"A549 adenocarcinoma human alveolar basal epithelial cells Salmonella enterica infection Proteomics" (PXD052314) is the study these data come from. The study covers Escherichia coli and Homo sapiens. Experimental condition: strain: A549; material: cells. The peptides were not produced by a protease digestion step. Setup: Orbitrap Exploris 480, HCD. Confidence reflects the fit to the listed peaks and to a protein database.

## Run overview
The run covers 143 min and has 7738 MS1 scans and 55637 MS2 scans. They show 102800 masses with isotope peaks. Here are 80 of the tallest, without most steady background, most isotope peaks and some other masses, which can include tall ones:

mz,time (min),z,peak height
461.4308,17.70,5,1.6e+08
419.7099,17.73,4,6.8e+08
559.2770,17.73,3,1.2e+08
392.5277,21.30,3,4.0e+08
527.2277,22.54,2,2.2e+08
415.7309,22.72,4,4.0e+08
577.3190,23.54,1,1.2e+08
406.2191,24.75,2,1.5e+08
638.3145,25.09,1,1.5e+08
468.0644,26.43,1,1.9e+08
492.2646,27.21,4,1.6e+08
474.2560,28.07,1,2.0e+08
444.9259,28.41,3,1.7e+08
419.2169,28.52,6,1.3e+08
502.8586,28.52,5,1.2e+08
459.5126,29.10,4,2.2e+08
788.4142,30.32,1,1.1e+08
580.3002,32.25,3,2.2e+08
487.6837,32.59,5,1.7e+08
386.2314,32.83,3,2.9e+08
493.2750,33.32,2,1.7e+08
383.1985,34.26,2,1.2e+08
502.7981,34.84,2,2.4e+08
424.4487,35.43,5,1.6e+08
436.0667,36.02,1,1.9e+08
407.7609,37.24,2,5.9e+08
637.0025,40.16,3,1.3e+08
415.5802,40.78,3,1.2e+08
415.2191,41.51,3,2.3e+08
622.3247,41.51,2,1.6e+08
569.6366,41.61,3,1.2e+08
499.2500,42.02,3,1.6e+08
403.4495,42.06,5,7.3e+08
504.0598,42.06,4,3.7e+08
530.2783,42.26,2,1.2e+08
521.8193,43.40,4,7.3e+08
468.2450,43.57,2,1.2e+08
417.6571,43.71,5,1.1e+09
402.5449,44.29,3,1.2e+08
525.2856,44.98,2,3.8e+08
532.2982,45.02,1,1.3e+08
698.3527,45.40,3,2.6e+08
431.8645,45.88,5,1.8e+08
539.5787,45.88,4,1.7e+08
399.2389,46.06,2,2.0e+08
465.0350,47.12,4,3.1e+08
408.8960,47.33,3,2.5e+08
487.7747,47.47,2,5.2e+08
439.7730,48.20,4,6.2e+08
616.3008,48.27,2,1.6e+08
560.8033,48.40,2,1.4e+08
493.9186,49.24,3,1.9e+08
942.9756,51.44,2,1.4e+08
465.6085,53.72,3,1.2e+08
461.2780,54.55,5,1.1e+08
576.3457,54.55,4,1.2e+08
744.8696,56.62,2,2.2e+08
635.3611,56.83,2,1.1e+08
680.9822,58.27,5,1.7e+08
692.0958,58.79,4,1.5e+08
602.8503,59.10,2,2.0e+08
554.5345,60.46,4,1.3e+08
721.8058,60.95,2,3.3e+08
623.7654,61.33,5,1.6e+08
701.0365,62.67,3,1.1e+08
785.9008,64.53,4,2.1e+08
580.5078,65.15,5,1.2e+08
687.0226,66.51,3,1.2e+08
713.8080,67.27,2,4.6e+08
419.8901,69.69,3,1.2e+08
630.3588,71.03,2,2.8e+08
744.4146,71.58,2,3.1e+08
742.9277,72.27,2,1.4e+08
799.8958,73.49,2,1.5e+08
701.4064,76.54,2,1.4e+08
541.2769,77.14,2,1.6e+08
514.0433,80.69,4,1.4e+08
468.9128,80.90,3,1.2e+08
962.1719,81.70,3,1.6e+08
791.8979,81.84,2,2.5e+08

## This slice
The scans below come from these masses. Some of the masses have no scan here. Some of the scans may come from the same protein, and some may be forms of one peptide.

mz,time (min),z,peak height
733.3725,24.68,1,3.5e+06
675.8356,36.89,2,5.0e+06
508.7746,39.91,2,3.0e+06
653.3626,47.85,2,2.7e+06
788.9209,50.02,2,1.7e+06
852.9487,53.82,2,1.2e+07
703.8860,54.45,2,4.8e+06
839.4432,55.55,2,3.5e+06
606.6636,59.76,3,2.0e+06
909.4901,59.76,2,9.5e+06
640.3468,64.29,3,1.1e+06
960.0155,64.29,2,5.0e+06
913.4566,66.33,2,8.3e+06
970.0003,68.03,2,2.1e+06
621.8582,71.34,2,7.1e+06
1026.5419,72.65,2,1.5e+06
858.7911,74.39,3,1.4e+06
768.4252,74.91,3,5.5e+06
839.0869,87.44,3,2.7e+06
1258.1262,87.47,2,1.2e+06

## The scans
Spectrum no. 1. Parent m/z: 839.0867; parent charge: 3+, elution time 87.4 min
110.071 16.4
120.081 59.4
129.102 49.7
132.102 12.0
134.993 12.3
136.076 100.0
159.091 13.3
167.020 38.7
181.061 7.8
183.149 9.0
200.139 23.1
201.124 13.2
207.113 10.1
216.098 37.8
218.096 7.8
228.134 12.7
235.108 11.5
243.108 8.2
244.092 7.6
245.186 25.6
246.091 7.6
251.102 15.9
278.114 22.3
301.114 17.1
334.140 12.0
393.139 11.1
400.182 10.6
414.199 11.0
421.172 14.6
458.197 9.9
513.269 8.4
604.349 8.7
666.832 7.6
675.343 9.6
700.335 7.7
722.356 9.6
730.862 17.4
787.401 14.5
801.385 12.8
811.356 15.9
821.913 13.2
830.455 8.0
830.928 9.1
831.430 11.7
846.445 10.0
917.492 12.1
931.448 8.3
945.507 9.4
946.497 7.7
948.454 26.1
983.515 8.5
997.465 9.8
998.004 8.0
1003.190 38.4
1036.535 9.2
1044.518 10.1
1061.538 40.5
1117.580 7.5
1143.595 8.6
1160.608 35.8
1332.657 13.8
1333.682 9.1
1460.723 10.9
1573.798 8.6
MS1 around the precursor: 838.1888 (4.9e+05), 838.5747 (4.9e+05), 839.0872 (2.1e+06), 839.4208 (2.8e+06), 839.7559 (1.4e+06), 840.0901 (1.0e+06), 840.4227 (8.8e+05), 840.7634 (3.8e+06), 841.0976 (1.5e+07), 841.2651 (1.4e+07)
Candidates:
1. SQNQGGKTFIVGDQISFADYNLL (confidence 99%)
Source protein: Glutathione S-transferase P (GSTP1, P09211)
Labelled peaks:
120.081,imm(F)
132.102,y1
136.076,imm(Y)
200.139,internal NL-CO
201.124,internal IS
207.113,internal SF-CO
216.098,b2
228.134,internal NL
235.108,internal SF
243.108,internal QN
244.092,internal DQ
245.186,y2
278.114,internal YN
301.114,internal GDQ
334.140,internal FAD
393.139,internal DYN
400.182,internal VGDQ
414.199,internal GDQI
421.172,internal SFAD
458.197,b4
666.832,b13²⁺
700.335,b7
730.862,b14²⁺
787.401,b15²⁺
801.385,b8
821.913,b16-H2O²⁺
948.454,b9
1044.518,b10-NH3
1061.538,b10
1160.608,b11
1332.657,b13
1460.723,b14
1573.798,b15

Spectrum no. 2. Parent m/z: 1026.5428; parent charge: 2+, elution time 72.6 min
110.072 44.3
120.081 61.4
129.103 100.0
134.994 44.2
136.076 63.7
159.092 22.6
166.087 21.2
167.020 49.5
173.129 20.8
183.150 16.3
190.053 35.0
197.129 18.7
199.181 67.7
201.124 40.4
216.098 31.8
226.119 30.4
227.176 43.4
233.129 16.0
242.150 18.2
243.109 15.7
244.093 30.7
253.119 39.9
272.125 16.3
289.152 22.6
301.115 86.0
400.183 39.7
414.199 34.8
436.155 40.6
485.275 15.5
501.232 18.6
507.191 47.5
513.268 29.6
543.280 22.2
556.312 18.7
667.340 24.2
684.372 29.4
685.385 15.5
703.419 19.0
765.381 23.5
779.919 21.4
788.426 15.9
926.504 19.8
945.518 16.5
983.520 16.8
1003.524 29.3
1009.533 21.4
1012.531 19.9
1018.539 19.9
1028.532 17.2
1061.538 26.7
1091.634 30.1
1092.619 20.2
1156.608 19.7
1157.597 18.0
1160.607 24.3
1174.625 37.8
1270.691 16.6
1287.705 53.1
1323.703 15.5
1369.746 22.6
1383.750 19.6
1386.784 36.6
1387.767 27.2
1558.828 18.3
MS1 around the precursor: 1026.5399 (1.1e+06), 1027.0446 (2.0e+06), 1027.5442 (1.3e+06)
Candidates:
1. LLSQNQGGKTFIVGDQISF (confidence 99%)
Source protein: Glutathione S-transferase P (GSTP1, P09211)
Labelled peaks:
120.081,imm(F)
166.087,y1
199.181,a2
227.176,b2
243.109,internal QGG
253.119,y2
272.125,internal VGD
301.115,internal GDQ
400.183,internal VGDQ
414.199,internal GDQI
556.312,b5
667.340,b6-NH3
684.372,b6
685.385,b13-NH3²⁺
765.381,y7
779.919,b15²⁺
926.504,b9
1156.608,b11-H2O
1157.597,b11-NH3
1174.625,b11
1270.691,b12-NH3
1287.705,b12
1369.746,b13-NH3
1386.784,b13
1558.828,b15

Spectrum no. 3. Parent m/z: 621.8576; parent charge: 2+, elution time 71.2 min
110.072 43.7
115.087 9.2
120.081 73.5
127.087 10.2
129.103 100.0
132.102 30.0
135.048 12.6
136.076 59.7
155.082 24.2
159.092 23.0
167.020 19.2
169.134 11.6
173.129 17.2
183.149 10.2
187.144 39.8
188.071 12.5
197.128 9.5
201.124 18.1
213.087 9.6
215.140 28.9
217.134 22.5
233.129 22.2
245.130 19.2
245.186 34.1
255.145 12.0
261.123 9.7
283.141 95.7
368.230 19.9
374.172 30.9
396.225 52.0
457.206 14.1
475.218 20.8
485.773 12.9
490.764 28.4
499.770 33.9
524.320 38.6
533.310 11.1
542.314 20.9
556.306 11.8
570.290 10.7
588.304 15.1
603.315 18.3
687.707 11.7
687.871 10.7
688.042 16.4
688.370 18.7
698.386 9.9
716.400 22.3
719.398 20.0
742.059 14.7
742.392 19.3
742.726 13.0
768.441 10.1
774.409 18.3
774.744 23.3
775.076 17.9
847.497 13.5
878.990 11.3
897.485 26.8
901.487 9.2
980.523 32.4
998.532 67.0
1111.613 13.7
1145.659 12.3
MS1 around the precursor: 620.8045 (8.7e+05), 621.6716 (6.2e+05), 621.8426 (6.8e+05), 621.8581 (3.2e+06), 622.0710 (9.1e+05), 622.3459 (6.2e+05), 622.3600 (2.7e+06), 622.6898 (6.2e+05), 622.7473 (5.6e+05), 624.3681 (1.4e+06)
Candidates:
1. PGQLKPFETLL (confidence 99%)
Source protein: Glutathione S-transferase P (GSTP1, P09211)
Labelled peaks:
120.081,imm(F)
127.087,a2
132.102,y1
155.082,b2
187.144,internal TL-CO
197.128,internal TL-H2O
215.140,internal TL
217.134,internal PF-CO
245.130,internal PF
245.186,y2
255.145,a3
283.141,b3
368.230,a4
374.172,internal PFE
396.225,b4
475.218,internal PFET
490.764,b9-H2O²⁺
499.770,b9²⁺
524.320,b5
556.306,b10²⁺
588.304,internal PFETL
719.398,y6
768.441,b7
847.497,y7
897.485,b8
980.523,b9-H2O
998.532,b9
1111.613,b10
1145.659,y10

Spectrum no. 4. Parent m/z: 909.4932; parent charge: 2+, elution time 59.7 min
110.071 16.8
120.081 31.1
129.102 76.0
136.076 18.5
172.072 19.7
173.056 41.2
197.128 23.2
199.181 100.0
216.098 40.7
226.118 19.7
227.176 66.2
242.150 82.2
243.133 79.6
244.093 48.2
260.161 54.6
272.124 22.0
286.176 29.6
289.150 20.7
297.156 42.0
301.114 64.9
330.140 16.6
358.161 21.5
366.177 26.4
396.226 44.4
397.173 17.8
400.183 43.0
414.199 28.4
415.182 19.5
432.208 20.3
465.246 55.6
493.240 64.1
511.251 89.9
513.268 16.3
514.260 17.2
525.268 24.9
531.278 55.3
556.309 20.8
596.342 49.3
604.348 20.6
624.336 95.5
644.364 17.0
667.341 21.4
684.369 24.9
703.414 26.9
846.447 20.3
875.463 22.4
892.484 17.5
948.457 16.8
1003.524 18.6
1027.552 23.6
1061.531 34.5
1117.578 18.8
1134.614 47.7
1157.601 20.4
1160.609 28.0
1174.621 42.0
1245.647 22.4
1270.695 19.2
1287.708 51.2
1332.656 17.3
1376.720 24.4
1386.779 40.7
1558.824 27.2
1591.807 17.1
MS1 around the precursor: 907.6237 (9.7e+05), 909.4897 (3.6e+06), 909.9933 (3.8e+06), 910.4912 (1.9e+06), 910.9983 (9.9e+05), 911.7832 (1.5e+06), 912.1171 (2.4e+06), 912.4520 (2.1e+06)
Against scan 2, the neutral mass is about 234.10 Da lighter. The peaks in common include that scan's b2, b5, b6, b11, b12, b13 and b15. Shifted by that mass: that scan's y7 to 531.278 (y5 here).
Candidates:
1. LLSQNQGGKTFIVGDQI (confidence 99%)
Source protein: Glutathione S-transferase P (GSTP1, P09211)
Labelled peaks:
120.081,imm(F)
173.056,internal GD
199.181,a2
216.098,internal SQ
227.176,b2
242.150,y2-H2O
243.133,y2-NH3
244.093,internal DQ
260.161,y2
272.124,internal VGD
301.114,internal GDQ
330.140,internal SQN
358.161,y3-NH3
400.183,internal VGDQ
414.199,y4-H2O
415.182,y4-NH3
432.208,y4
513.268,y5-H2O
531.278,y5
556.309,b5
644.364,y6
667.341,b6-NH3
684.369,b6
892.484,y8
1027.552,b10
1134.614,y11
1157.601,b11-NH3
1174.621,b11
1245.647,y12-NH3
1287.708,b12
1376.720,y13
1386.779,b13
1558.824,b15
1591.807,y15

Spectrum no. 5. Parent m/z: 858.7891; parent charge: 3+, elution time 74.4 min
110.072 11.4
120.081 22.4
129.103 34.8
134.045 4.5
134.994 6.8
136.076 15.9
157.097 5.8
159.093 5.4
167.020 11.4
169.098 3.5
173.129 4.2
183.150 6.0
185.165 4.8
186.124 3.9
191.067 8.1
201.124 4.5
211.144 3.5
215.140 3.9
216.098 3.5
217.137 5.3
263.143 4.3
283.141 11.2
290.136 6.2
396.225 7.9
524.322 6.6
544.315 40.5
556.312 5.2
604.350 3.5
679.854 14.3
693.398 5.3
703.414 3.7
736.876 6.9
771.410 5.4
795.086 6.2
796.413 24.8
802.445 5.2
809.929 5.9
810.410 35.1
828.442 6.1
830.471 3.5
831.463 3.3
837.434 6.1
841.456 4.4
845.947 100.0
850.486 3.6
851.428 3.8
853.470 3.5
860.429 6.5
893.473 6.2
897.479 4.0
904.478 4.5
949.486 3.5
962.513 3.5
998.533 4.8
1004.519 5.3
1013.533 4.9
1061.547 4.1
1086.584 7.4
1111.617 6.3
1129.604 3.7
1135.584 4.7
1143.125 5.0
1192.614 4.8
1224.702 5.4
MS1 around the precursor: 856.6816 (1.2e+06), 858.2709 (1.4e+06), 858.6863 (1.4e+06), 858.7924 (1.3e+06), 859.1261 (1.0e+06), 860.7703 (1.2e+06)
Compared with scan 3, the neutral mass is about 1331.64 Da heavier. The peaks in common include that scan's b3, b4, b5, b8, b9, b10 and b10²⁺.
Candidates:
1. PGQLKPFETLLSQNQGGKTFIVGD (confidence 99%)
Source protein: Glutathione S-transferase P (GSTP1, P09211)
Labelled peaks:
120.081,imm(F)
134.045,y1
191.067,y2
283.141,b3
290.136,y3
396.225,b4
524.322,b5
556.312,b10²⁺
604.350,b6-NH3
841.456,b15²⁺
893.473,y9
897.479,b8
962.513,b18²⁺
998.533,b9
1086.584,b20²⁺
1111.617,b10
1135.584,y11
1143.125,b21²⁺
1224.702,b11

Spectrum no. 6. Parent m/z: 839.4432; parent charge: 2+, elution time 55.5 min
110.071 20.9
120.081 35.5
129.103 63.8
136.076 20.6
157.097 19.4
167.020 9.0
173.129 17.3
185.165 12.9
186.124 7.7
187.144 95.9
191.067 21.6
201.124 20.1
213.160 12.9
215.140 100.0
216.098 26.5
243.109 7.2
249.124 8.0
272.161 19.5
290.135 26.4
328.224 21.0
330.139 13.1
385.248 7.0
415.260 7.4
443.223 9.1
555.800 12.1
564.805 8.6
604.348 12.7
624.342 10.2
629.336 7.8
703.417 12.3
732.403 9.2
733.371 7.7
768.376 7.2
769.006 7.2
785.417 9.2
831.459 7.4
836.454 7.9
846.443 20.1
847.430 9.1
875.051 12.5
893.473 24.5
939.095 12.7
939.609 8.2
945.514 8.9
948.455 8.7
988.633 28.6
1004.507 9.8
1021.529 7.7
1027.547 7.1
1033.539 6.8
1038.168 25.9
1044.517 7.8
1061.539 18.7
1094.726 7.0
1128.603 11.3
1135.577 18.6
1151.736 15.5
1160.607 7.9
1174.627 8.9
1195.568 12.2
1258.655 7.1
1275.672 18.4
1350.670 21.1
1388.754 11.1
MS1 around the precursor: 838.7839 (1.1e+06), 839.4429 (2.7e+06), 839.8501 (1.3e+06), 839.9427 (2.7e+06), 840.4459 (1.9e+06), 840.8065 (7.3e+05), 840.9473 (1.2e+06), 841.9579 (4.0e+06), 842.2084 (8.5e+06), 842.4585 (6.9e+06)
Compared with scan 5, the neutral mass is about 896.47 Da lighter. The peaks in common include scan 5's y2, y3, y9 and y11. Moved by the same mass: scan 5's b10 to 215.140 (b2 here), b11 to 328.224 (b3 here).
Candidates:
1. TLLSQNQGGKTFIVGD (confidence 99%)
Source protein: Glutathione S-transferase P (GSTP1, P09211)
Labelled peaks:
120.081,imm(F)
129.103,internal VG-CO
157.097,internal VG
173.129,internal LS-CO
185.165,internal IV-CO
186.124,internal GK
187.144,a2
191.067,y2
201.124,internal LS
213.160,internal IV
215.140,b2
216.098,internal SQ
243.109,internal QN
249.124,internal TF
290.135,y3
328.224,b3
330.139,internal SQN
415.260,b4
443.223,internal LSQN
555.800,b11-H2O²⁺
564.805,b11²⁺
629.336,b12-H2O²⁺
785.417,b7
836.454,y8
893.473,y9
1004.507,y10-NH3
1021.529,y10
1027.547,b10
1128.603,b11
1135.577,y11
1258.655,b12-NH3
1275.672,b12
1350.670,y13
1388.754,b13

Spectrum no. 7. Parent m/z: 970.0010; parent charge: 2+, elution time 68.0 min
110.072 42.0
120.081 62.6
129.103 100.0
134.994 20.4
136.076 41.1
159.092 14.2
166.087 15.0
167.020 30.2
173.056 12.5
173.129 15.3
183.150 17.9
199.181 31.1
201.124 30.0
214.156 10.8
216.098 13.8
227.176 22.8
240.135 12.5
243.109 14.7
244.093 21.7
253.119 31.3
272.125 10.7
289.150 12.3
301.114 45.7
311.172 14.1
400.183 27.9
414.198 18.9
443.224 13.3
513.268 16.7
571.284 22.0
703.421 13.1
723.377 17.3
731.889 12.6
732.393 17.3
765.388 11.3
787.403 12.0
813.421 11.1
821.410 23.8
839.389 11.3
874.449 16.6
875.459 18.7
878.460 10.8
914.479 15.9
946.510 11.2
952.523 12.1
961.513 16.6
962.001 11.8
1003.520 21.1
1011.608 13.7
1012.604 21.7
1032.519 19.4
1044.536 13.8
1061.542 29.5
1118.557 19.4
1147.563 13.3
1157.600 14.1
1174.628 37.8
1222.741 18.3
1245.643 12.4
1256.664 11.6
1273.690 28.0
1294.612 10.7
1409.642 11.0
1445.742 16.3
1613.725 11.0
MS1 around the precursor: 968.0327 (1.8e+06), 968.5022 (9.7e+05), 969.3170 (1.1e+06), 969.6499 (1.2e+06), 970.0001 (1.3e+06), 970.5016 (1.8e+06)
Against scan 2, this peptide measures about 113.08 Da lighter. Recurring here: scan 2's y1, y2 and y7. Moved by the same mass: that scan's b5 to 443.224 (b4 here), b6 to 571.284 (b5 here), b9 to 813.421 (b8 here), b11 to 1061.542 (b10 here), b12 to 1174.628 (b11 here).
Candidates:
1. LSQNQGGKTFIVGDQISF (confidence 99%)
Source protein: Glutathione S-transferase P (GSTP1, P09211)
Labelled peaks:
120.081,imm(F)
166.087,y1
173.129,a2
201.124,b2
243.109,internal QGG
253.119,y2
272.125,internal VGD
301.114,internal GDQ
311.172,b3-H2O
400.183,internal VGDQ
414.198,internal GDQI
443.224,b4
571.284,b5
723.377,b14²⁺
765.388,y7
787.403,b15²⁺
813.421,b8
878.460,y8
914.479,b9
1061.542,b10
1157.600,b11-NH3
1174.628,b11
1256.664,b12-NH3
1273.690,b12
1445.742,b14

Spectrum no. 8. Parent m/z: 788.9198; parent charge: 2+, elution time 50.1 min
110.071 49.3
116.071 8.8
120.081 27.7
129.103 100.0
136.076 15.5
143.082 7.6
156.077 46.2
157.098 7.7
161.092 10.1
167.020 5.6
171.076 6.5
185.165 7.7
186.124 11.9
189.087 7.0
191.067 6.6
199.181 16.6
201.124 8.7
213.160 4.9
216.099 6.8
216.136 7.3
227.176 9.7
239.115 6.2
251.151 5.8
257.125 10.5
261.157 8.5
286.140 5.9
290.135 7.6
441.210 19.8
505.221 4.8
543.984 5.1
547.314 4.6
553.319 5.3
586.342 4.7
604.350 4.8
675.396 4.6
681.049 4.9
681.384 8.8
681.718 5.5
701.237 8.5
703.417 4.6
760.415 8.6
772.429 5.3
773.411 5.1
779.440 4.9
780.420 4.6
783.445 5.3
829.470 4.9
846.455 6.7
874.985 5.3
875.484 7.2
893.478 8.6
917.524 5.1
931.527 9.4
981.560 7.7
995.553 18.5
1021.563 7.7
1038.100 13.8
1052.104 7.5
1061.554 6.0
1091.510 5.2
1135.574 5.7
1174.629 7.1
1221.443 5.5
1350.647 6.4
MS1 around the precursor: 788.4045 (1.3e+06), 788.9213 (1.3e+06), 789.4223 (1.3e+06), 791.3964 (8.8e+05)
Compared with scan 6, this peptide measures about 101.05 Da lighter. Shared peaks include scan 6's y2, y3, y9, y11 and y13. Shifted by that mass: scan 6's b3 to 227.176 (b2 here), b12 to 1174.629 (b11 here).
Candidates:
1. LLSQNQGGKTFIVGD (confidence 99%)
Source protein: Glutathione S-transferase P (GSTP1, P09211)
Labelled peaks:
120.081,imm(F)
191.067,y2
199.181,a2
227.176,b2
290.135,y3
779.440,y7
780.420,p-NH3²⁺
893.478,y9
1135.574,y11
1174.629,b11
1350.647,y13

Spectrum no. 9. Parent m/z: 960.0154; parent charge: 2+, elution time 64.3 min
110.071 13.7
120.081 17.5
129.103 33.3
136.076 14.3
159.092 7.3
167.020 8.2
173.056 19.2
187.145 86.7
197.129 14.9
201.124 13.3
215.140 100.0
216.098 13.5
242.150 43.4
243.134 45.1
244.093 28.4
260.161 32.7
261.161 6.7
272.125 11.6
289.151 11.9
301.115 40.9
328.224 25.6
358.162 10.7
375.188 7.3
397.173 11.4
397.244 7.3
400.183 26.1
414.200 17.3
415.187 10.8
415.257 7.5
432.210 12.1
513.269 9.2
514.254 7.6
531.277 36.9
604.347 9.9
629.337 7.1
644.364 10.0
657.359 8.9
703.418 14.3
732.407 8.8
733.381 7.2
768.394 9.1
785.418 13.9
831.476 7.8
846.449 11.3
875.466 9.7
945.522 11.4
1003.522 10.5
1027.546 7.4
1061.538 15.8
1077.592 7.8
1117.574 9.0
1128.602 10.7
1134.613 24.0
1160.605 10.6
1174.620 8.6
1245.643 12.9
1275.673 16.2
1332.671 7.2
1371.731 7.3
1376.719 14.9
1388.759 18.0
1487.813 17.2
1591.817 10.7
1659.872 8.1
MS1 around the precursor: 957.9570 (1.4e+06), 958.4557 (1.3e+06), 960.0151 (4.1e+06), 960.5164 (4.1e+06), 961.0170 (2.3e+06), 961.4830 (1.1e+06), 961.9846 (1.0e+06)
Compared with scan 4, this peptide measures about 101.04 Da heavier. Shared peaks include that scan's y2, y4, y5, y6, y11, y13 and y15. Shifted by that mass: scan 4's b2 to 328.224 (b3 here), b5 to 657.359 (b6 here), b6 to 785.418 (b7 here), b10 to 1128.602 (b11 here), b11 to 1275.673 (b12 here).
Candidates:
1. TLLSQNQGGKTFIVGDQI (confidence 99%)
Source protein: Glutathione S-transferase P (GSTP1, P09211)
Labelled peaks:
120.081,imm(F)
173.056,internal GD
187.145,a2
197.129,b2-H2O
201.124,internal LS
215.140,b2
216.098,internal SQ
242.150,y2-H2O
243.134,y2-NH3
244.093,internal DQ
260.161,y2
261.161,internal FI
272.125,internal VGD
301.115,internal GDQ
328.224,b3
358.162,y3-NH3
375.188,y3
397.244,b4-H2O
400.183,internal VGDQ
414.200,y4-H2O
415.187,y4-NH3
415.257,b4
432.210,y4
513.269,y5-H2O
514.254,y5-NH3
531.277,y5
629.337,b12-H2O²⁺
644.364,y6
657.359,b6
768.394,b7-NH3
785.418,b7
1027.546,b10
1077.592,y10
1128.602,b11
1134.613,y11
1245.643,y12-NH3
1275.673,b12
1371.731,b13-NH3
1376.719,y13
1388.759,b13
1487.813,b14
1591.817,y15
1659.872,b16

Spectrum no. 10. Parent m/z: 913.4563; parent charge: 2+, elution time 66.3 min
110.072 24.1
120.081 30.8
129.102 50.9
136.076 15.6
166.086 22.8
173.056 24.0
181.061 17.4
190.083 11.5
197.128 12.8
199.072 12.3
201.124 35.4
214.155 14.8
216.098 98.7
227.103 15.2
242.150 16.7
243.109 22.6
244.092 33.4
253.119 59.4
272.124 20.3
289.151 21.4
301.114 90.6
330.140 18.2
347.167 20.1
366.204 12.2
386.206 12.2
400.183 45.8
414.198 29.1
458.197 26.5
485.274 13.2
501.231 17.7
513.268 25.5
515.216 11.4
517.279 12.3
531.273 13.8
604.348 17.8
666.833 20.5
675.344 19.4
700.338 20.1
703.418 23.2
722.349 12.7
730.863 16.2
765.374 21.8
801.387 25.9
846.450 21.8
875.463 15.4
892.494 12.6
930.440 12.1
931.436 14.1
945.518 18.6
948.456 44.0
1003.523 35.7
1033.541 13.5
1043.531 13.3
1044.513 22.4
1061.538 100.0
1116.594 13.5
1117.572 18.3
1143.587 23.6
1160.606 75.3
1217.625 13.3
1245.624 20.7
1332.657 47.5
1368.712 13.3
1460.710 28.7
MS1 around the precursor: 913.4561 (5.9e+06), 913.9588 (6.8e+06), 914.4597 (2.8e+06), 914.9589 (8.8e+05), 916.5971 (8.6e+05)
Against scan 7, this peptide measures about 113.09 Da lighter. The peaks in common include scan 7's y1, y2 and y7. Moved by the same mass: that scan's b4 to 330.140 (b3 here), b5 to 458.197 (b4 here), b8 to 700.338 (b7 here), b9 to 801.387 (b8 here), b10 to 948.456 (b9 here).
Candidates:
1. SQNQGGKTFIVGDQISF (confidence 99%)
Source protein: Glutathione S-transferase P (GSTP1, P09211)
Labelled peaks:
120.081,imm(F)
166.086,y1
173.056,internal GD
199.072,b2-NH3
201.124,internal IS
214.155,internal QI-CO
216.098,b2
242.150,internal QI
243.109,internal QN
244.092,internal DQ
253.119,y2
272.124,internal VGD
301.114,internal GDQ
330.140,b3
366.204,y3
400.183,internal VGDQ
414.198,internal GDQI
458.197,b4
515.216,b5
531.273,b10²⁺
666.833,b13²⁺
700.338,b7
722.349,b14-NH3²⁺
730.863,b14²⁺
765.374,y7
801.387,b8
930.440,b9-H2O
931.436,b9-NH3
948.456,b9
1033.541,a10
1043.531,b10-H2O
1044.513,b10-NH3
1061.538,b10
1143.587,b11-NH3
1160.606,b11
1217.625,b12
1332.657,b13
1368.712,y13
1460.710,b14

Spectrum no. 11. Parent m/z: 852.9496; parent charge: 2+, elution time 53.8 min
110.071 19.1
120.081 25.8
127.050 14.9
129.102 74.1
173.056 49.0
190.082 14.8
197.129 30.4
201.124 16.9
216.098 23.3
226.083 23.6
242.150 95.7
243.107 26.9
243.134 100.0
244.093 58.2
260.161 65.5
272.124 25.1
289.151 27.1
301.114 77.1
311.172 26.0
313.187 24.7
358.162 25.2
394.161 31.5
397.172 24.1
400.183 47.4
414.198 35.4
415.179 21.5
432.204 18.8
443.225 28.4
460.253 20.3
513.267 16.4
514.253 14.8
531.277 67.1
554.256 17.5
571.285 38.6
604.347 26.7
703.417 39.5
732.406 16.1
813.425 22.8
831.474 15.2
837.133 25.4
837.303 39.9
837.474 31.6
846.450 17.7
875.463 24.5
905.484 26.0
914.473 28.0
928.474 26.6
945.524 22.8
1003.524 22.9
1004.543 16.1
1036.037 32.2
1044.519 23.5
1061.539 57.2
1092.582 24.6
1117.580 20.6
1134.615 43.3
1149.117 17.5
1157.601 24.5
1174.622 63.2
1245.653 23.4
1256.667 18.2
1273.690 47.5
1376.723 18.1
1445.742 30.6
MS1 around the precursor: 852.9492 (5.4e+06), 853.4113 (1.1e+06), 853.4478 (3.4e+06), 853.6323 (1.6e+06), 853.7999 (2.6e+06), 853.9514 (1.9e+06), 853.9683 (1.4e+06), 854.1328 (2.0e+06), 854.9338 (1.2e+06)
Compared with scan 4, the neutral mass is about 113.09 Da lighter. Shared peaks include that scan's y2, y4, y5, y11 and y13. Shifted by that mass: scan 4's b5 to 443.225 (b4 here), b6 to 571.285 (b5 here), b10 to 914.473 (b9 here), b11 to 1061.539 (b10 here), b12 to 1174.622 (b11 here).
Candidates:
1. LSQNQGGKTFIVGDQI (confidence 99%)
Source protein: Glutathione S-transferase P (GSTP1, P09211)
Labelled peaks:
120.081,imm(F)
173.056,internal GD
201.124,b2
216.098,internal SQ
242.150,y2-H2O
243.107,internal QN
243.134,y2-NH3
244.093,internal DQ
260.161,y2
272.124,internal VGD
301.114,internal GDQ
311.172,b3-H2O
358.162,y3-NH3
400.183,internal VGDQ
414.198,y4-H2O
415.179,y4-NH3
432.204,y4
443.225,b4
513.267,y5-H2O
514.253,y5-NH3
531.277,y5
554.256,b5-NH3
571.285,b5
813.425,b8
875.463,y8-NH3
914.473,b9
1044.519,b10-NH3
1061.539,b10
1117.580,y11-NH3
1134.615,y11
1157.601,b11-NH3
1174.622,b11
1245.653,y12-NH3
1256.667,b12-NH3
1273.690,b12
1376.723,y13
1445.742,b14

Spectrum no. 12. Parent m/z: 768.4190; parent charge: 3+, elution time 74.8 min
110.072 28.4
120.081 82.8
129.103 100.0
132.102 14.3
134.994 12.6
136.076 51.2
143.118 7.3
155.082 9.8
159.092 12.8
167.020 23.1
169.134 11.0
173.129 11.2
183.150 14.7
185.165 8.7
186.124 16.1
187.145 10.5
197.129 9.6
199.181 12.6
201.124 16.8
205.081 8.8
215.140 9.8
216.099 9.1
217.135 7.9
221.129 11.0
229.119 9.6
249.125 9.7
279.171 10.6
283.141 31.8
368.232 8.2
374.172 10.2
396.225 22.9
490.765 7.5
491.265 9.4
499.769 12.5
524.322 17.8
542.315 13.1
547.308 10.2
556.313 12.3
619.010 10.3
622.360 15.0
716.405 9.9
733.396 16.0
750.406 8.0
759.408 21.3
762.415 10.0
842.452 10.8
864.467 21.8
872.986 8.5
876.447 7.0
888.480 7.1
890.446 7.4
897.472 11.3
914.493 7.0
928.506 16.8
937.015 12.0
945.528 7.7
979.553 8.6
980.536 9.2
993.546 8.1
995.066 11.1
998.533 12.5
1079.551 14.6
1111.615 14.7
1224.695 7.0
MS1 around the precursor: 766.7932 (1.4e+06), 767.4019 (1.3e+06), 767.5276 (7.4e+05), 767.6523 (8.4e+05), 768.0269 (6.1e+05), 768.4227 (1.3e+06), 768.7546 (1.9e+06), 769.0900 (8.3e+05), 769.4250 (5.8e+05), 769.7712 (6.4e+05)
Relative to scan 5, the neutral mass is about 271.11 Da lighter. Shared peaks include that scan's b3, b4, b5, b9, b10, b10²⁺ and b11. Moved by the same mass: scan 5's y9 to 622.360 (y6 here), y11 to 864.467 (y8 here).
Candidates:
1. PGQLKPFETLLSQNQGGKTFI (confidence 99%)
Source protein: Glutathione S-transferase P (GSTP1, P09211)
Labelled peaks:
120.081,imm(F)
132.102,y1
155.082,b2
173.129,internal LS-CO
186.124,internal GK
187.145,internal TL-CO
197.129,internal TL-H2O
201.124,internal LS
215.140,internal TL
216.099,internal SQ
221.129,internal TF-CO
249.125,internal TF
279.171,y2
283.141,b3
368.232,a4
374.172,internal PFE
396.225,b4
490.765,b9-H2O²⁺
499.769,b9²⁺
524.322,b5
547.308,b10-H2O²⁺
556.313,b10²⁺
622.360,y6
733.396,y7-NH3
759.408,y14-H2O²⁺
762.415,p-H2O³⁺
864.467,y8
998.533,b9
1079.551,y10
1111.615,b10
1224.695,b11

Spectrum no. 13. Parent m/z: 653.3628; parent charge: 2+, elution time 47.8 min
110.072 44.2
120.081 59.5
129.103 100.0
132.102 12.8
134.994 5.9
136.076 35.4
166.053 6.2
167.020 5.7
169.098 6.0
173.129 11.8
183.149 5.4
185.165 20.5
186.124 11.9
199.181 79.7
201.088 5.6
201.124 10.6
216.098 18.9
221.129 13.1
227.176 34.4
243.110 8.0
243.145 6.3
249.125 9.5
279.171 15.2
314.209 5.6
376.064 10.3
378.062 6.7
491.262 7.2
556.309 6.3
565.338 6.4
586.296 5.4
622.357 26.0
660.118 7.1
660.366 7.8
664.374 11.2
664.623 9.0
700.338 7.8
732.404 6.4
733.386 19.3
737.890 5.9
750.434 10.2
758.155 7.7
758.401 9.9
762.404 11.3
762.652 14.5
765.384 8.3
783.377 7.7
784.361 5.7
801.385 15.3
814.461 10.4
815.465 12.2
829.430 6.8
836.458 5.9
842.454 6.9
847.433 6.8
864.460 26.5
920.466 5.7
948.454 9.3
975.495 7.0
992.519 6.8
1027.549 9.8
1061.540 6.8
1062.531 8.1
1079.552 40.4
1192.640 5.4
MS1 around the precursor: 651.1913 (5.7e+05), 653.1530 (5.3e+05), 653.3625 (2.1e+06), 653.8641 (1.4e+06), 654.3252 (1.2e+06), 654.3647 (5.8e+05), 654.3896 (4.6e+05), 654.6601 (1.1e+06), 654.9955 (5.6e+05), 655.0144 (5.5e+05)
Relative to scan 8, the neutral mass is about 271.11 Da lighter. Shared peaks include that scan's b2. Moved by the same mass: that scan's y9 to 622.357 (y6 here), y11 to 864.460 (y8 here), y13 to 1079.552 (y10 here).
Candidates:
1. LLSQNQGGKTFI (confidence 99%)
Source protein: Glutathione S-transferase P (GSTP1, P09211)
Labelled peaks:
120.081,imm(F)
132.102,y1
173.129,internal LS-CO
186.124,internal GK
199.181,a2
201.124,internal LS
216.098,internal SQ
221.129,internal TF-CO
227.176,b2
243.110,internal QN
243.145,internal GGK
249.125,internal TF
279.171,y2
314.209,b3
556.309,b5
565.338,y5
622.357,y6
732.404,y7-H2O
733.386,y7-NH3
847.433,y8-NH3
864.460,y8
975.495,y9-NH3
992.519,y9
1027.549,b10
1061.540,y10-H2O
1062.531,y10-NH3
1079.552,y10
1192.640,y11

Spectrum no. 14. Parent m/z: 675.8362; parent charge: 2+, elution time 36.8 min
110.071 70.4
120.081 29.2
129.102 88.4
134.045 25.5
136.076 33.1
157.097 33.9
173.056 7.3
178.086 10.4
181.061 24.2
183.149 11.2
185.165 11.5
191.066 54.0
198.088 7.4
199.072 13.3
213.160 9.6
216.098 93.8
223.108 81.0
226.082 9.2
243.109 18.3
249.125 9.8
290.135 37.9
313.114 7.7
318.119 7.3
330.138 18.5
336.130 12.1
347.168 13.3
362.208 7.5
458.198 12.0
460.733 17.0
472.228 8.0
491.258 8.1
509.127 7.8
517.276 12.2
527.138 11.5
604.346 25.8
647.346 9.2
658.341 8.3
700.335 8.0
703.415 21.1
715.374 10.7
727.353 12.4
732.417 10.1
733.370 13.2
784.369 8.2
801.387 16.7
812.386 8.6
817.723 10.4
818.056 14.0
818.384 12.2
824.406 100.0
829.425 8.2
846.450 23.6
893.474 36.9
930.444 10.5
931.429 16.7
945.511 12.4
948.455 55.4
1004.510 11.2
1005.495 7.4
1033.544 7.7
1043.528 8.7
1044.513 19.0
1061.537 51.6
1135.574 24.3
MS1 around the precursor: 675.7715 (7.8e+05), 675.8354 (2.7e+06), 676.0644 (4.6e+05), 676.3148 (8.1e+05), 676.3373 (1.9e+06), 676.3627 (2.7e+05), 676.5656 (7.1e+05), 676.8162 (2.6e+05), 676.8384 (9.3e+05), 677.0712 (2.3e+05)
Compared with scan 8, the neutral mass is about 226.17 Da lighter. Shared peaks include scan 8's y2, y3, y9 and y11. Shifted by that mass: that scan's b11 to 948.455 (b9 here).
Candidates:
1. SQNQGGKTFIVGD (confidence 99%)
Source protein: Glutathione S-transferase P (GSTP1, P09211)
Labelled peaks:
120.081,imm(F)
129.102,internal VG-CO
134.045,y1
157.097,internal VG
173.056,y2-H2O
185.165,internal IV-CO
191.066,y2
198.088,b2-H2O
199.072,b2-NH3
213.160,internal IV
216.098,b2
243.109,internal QN
249.125,internal TF
290.135,y3
313.114,b3-NH3
330.138,b3
362.208,internal TFI
458.198,b4
700.335,b7
801.387,b8
893.474,y9
930.444,b9-H2O
931.429,b9-NH3
948.455,b9
1004.510,y10-NH3
1033.544,a10
1043.528,b10-H2O
1044.513,b10-NH3
1061.537,b10
1135.574,y11

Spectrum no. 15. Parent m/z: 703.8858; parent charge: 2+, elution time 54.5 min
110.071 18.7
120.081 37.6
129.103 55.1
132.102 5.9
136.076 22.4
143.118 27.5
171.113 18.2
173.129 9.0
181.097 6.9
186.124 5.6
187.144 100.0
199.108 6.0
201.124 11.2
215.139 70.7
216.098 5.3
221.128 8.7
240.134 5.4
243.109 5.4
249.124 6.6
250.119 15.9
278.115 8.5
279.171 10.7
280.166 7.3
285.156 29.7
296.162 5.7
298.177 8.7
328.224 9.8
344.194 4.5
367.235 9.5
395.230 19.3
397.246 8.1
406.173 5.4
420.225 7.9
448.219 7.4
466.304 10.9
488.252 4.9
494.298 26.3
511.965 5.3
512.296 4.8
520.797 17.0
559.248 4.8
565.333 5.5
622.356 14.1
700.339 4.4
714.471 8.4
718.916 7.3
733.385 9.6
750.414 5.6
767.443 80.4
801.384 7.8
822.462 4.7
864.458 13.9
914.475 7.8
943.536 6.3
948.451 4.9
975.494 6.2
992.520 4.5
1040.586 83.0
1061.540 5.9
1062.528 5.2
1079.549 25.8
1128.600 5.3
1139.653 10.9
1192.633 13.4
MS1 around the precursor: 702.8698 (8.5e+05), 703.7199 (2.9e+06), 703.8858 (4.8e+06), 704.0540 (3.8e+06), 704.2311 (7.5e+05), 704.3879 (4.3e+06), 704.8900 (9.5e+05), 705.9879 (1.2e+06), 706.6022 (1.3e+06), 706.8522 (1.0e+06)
Compared with scan 13, the neutral mass is about 101.05 Da heavier. Shared peaks include scan 13's y1, y2, y5, y6, y8, y9, y10 and y11. Shifted by that mass: scan 13's b2 to 328.224 (b3 here), b10 to 1128.600 (b11 here).
Candidates:
1. TLLSQNQGGKTFI (confidence 99%)
Source protein: Glutathione S-transferase P (GSTP1, P09211)
Labelled peaks:
120.081,imm(F)
132.102,y1
187.144,a2
215.139,b2
243.109,internal QGG
279.171,y2
328.224,b3
344.194,internal GGKT
397.246,b4-H2O
488.252,y9-NH3²⁺
565.333,y5
622.356,y6
733.385,y7-NH3
750.414,y7
864.458,y8
975.494,y9-NH3
992.520,y9
1061.540,y10-H2O
1062.528,y10-NH3
1079.549,y10
1128.600,b11
1192.633,y11

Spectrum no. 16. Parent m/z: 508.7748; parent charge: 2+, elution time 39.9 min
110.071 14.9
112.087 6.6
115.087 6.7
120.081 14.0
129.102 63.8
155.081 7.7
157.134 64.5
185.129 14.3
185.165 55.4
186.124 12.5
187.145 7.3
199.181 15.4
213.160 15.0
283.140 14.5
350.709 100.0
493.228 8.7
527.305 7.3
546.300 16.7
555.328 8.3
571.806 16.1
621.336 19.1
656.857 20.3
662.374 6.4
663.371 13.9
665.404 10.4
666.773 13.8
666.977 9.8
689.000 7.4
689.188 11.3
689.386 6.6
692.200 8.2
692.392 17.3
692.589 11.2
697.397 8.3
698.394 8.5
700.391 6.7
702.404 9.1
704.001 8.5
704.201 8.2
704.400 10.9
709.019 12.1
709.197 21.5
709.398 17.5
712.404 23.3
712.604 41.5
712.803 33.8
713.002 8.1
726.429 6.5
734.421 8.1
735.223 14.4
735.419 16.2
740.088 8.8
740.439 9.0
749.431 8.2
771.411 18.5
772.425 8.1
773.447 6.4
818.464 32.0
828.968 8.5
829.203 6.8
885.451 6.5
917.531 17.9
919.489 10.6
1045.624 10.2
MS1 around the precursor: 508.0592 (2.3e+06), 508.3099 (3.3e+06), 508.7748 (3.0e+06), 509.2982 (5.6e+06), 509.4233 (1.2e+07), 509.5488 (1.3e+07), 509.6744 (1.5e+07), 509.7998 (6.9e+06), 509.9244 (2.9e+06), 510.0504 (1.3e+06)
Compared with scan 3, this peptide measures about 226.17 Da lighter. Recurring here: scan 3's b2 and b3. Shifted by that mass: scan 3's y6 to 493.228 (y4 here), y10 to 919.489 (y8 here).
Candidates:
1. PGQLKPFET (confidence 90%)
Source protein: Glutathione S-transferase P (GSTP1, P09211)
Labelled peaks:
120.081,imm(F)
155.081,b2
283.140,b3
493.228,y4
919.489,y8

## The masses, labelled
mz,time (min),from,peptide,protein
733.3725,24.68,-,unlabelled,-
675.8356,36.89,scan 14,SQNQGGKTFIVGD,GSTP1
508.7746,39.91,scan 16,PGQLKPFET,GSTP1
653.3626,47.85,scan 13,LLSQNQGGKTFI,GSTP1
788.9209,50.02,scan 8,LLSQNQGGKTFIVGD,GSTP1
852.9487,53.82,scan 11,LSQNQGGKTFIVGDQI,GSTP1
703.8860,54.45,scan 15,TLLSQNQGGKTFI,GSTP1
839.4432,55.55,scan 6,TLLSQNQGGKTFIVGD,GSTP1
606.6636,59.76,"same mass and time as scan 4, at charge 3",LLSQNQGGKTFIVGDQI,GSTP1
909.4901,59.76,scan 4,LLSQNQGGKTFIVGDQI,GSTP1
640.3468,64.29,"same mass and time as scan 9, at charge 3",TLLSQNQGGKTFIVGDQI,GSTP1
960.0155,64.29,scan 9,TLLSQNQGGKTFIVGDQI,GSTP1
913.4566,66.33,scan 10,SQNQGGKTFIVGDQISF,GSTP1
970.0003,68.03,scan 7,LSQNQGGKTFIVGDQISF,GSTP1
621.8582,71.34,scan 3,PGQLKPFETLL,GSTP1
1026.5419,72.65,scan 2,LLSQNQGGKTFIVGDQISF,GSTP1
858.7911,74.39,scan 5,PGQLKPFETLLSQNQGGKTFIVGD,GSTP1
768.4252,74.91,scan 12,PGQLKPFETLLSQNQGGKTFI,GSTP1
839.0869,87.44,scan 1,SQNQGGKTFIVGDQISFADYNLL,GSTP1
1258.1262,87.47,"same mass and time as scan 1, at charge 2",SQNQGGKTFIVGDQISFADYNLL,GSTP1

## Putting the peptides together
- Scans 1, 2, 3, 4, 5, 6, 7, 8, 9, 10, 11, 12, 13, 14, 15 and 16: 16 peptides of Glutathione S-transferase P (GSTP1, P09211). These scans cover residues 124-157 of its 210 residues.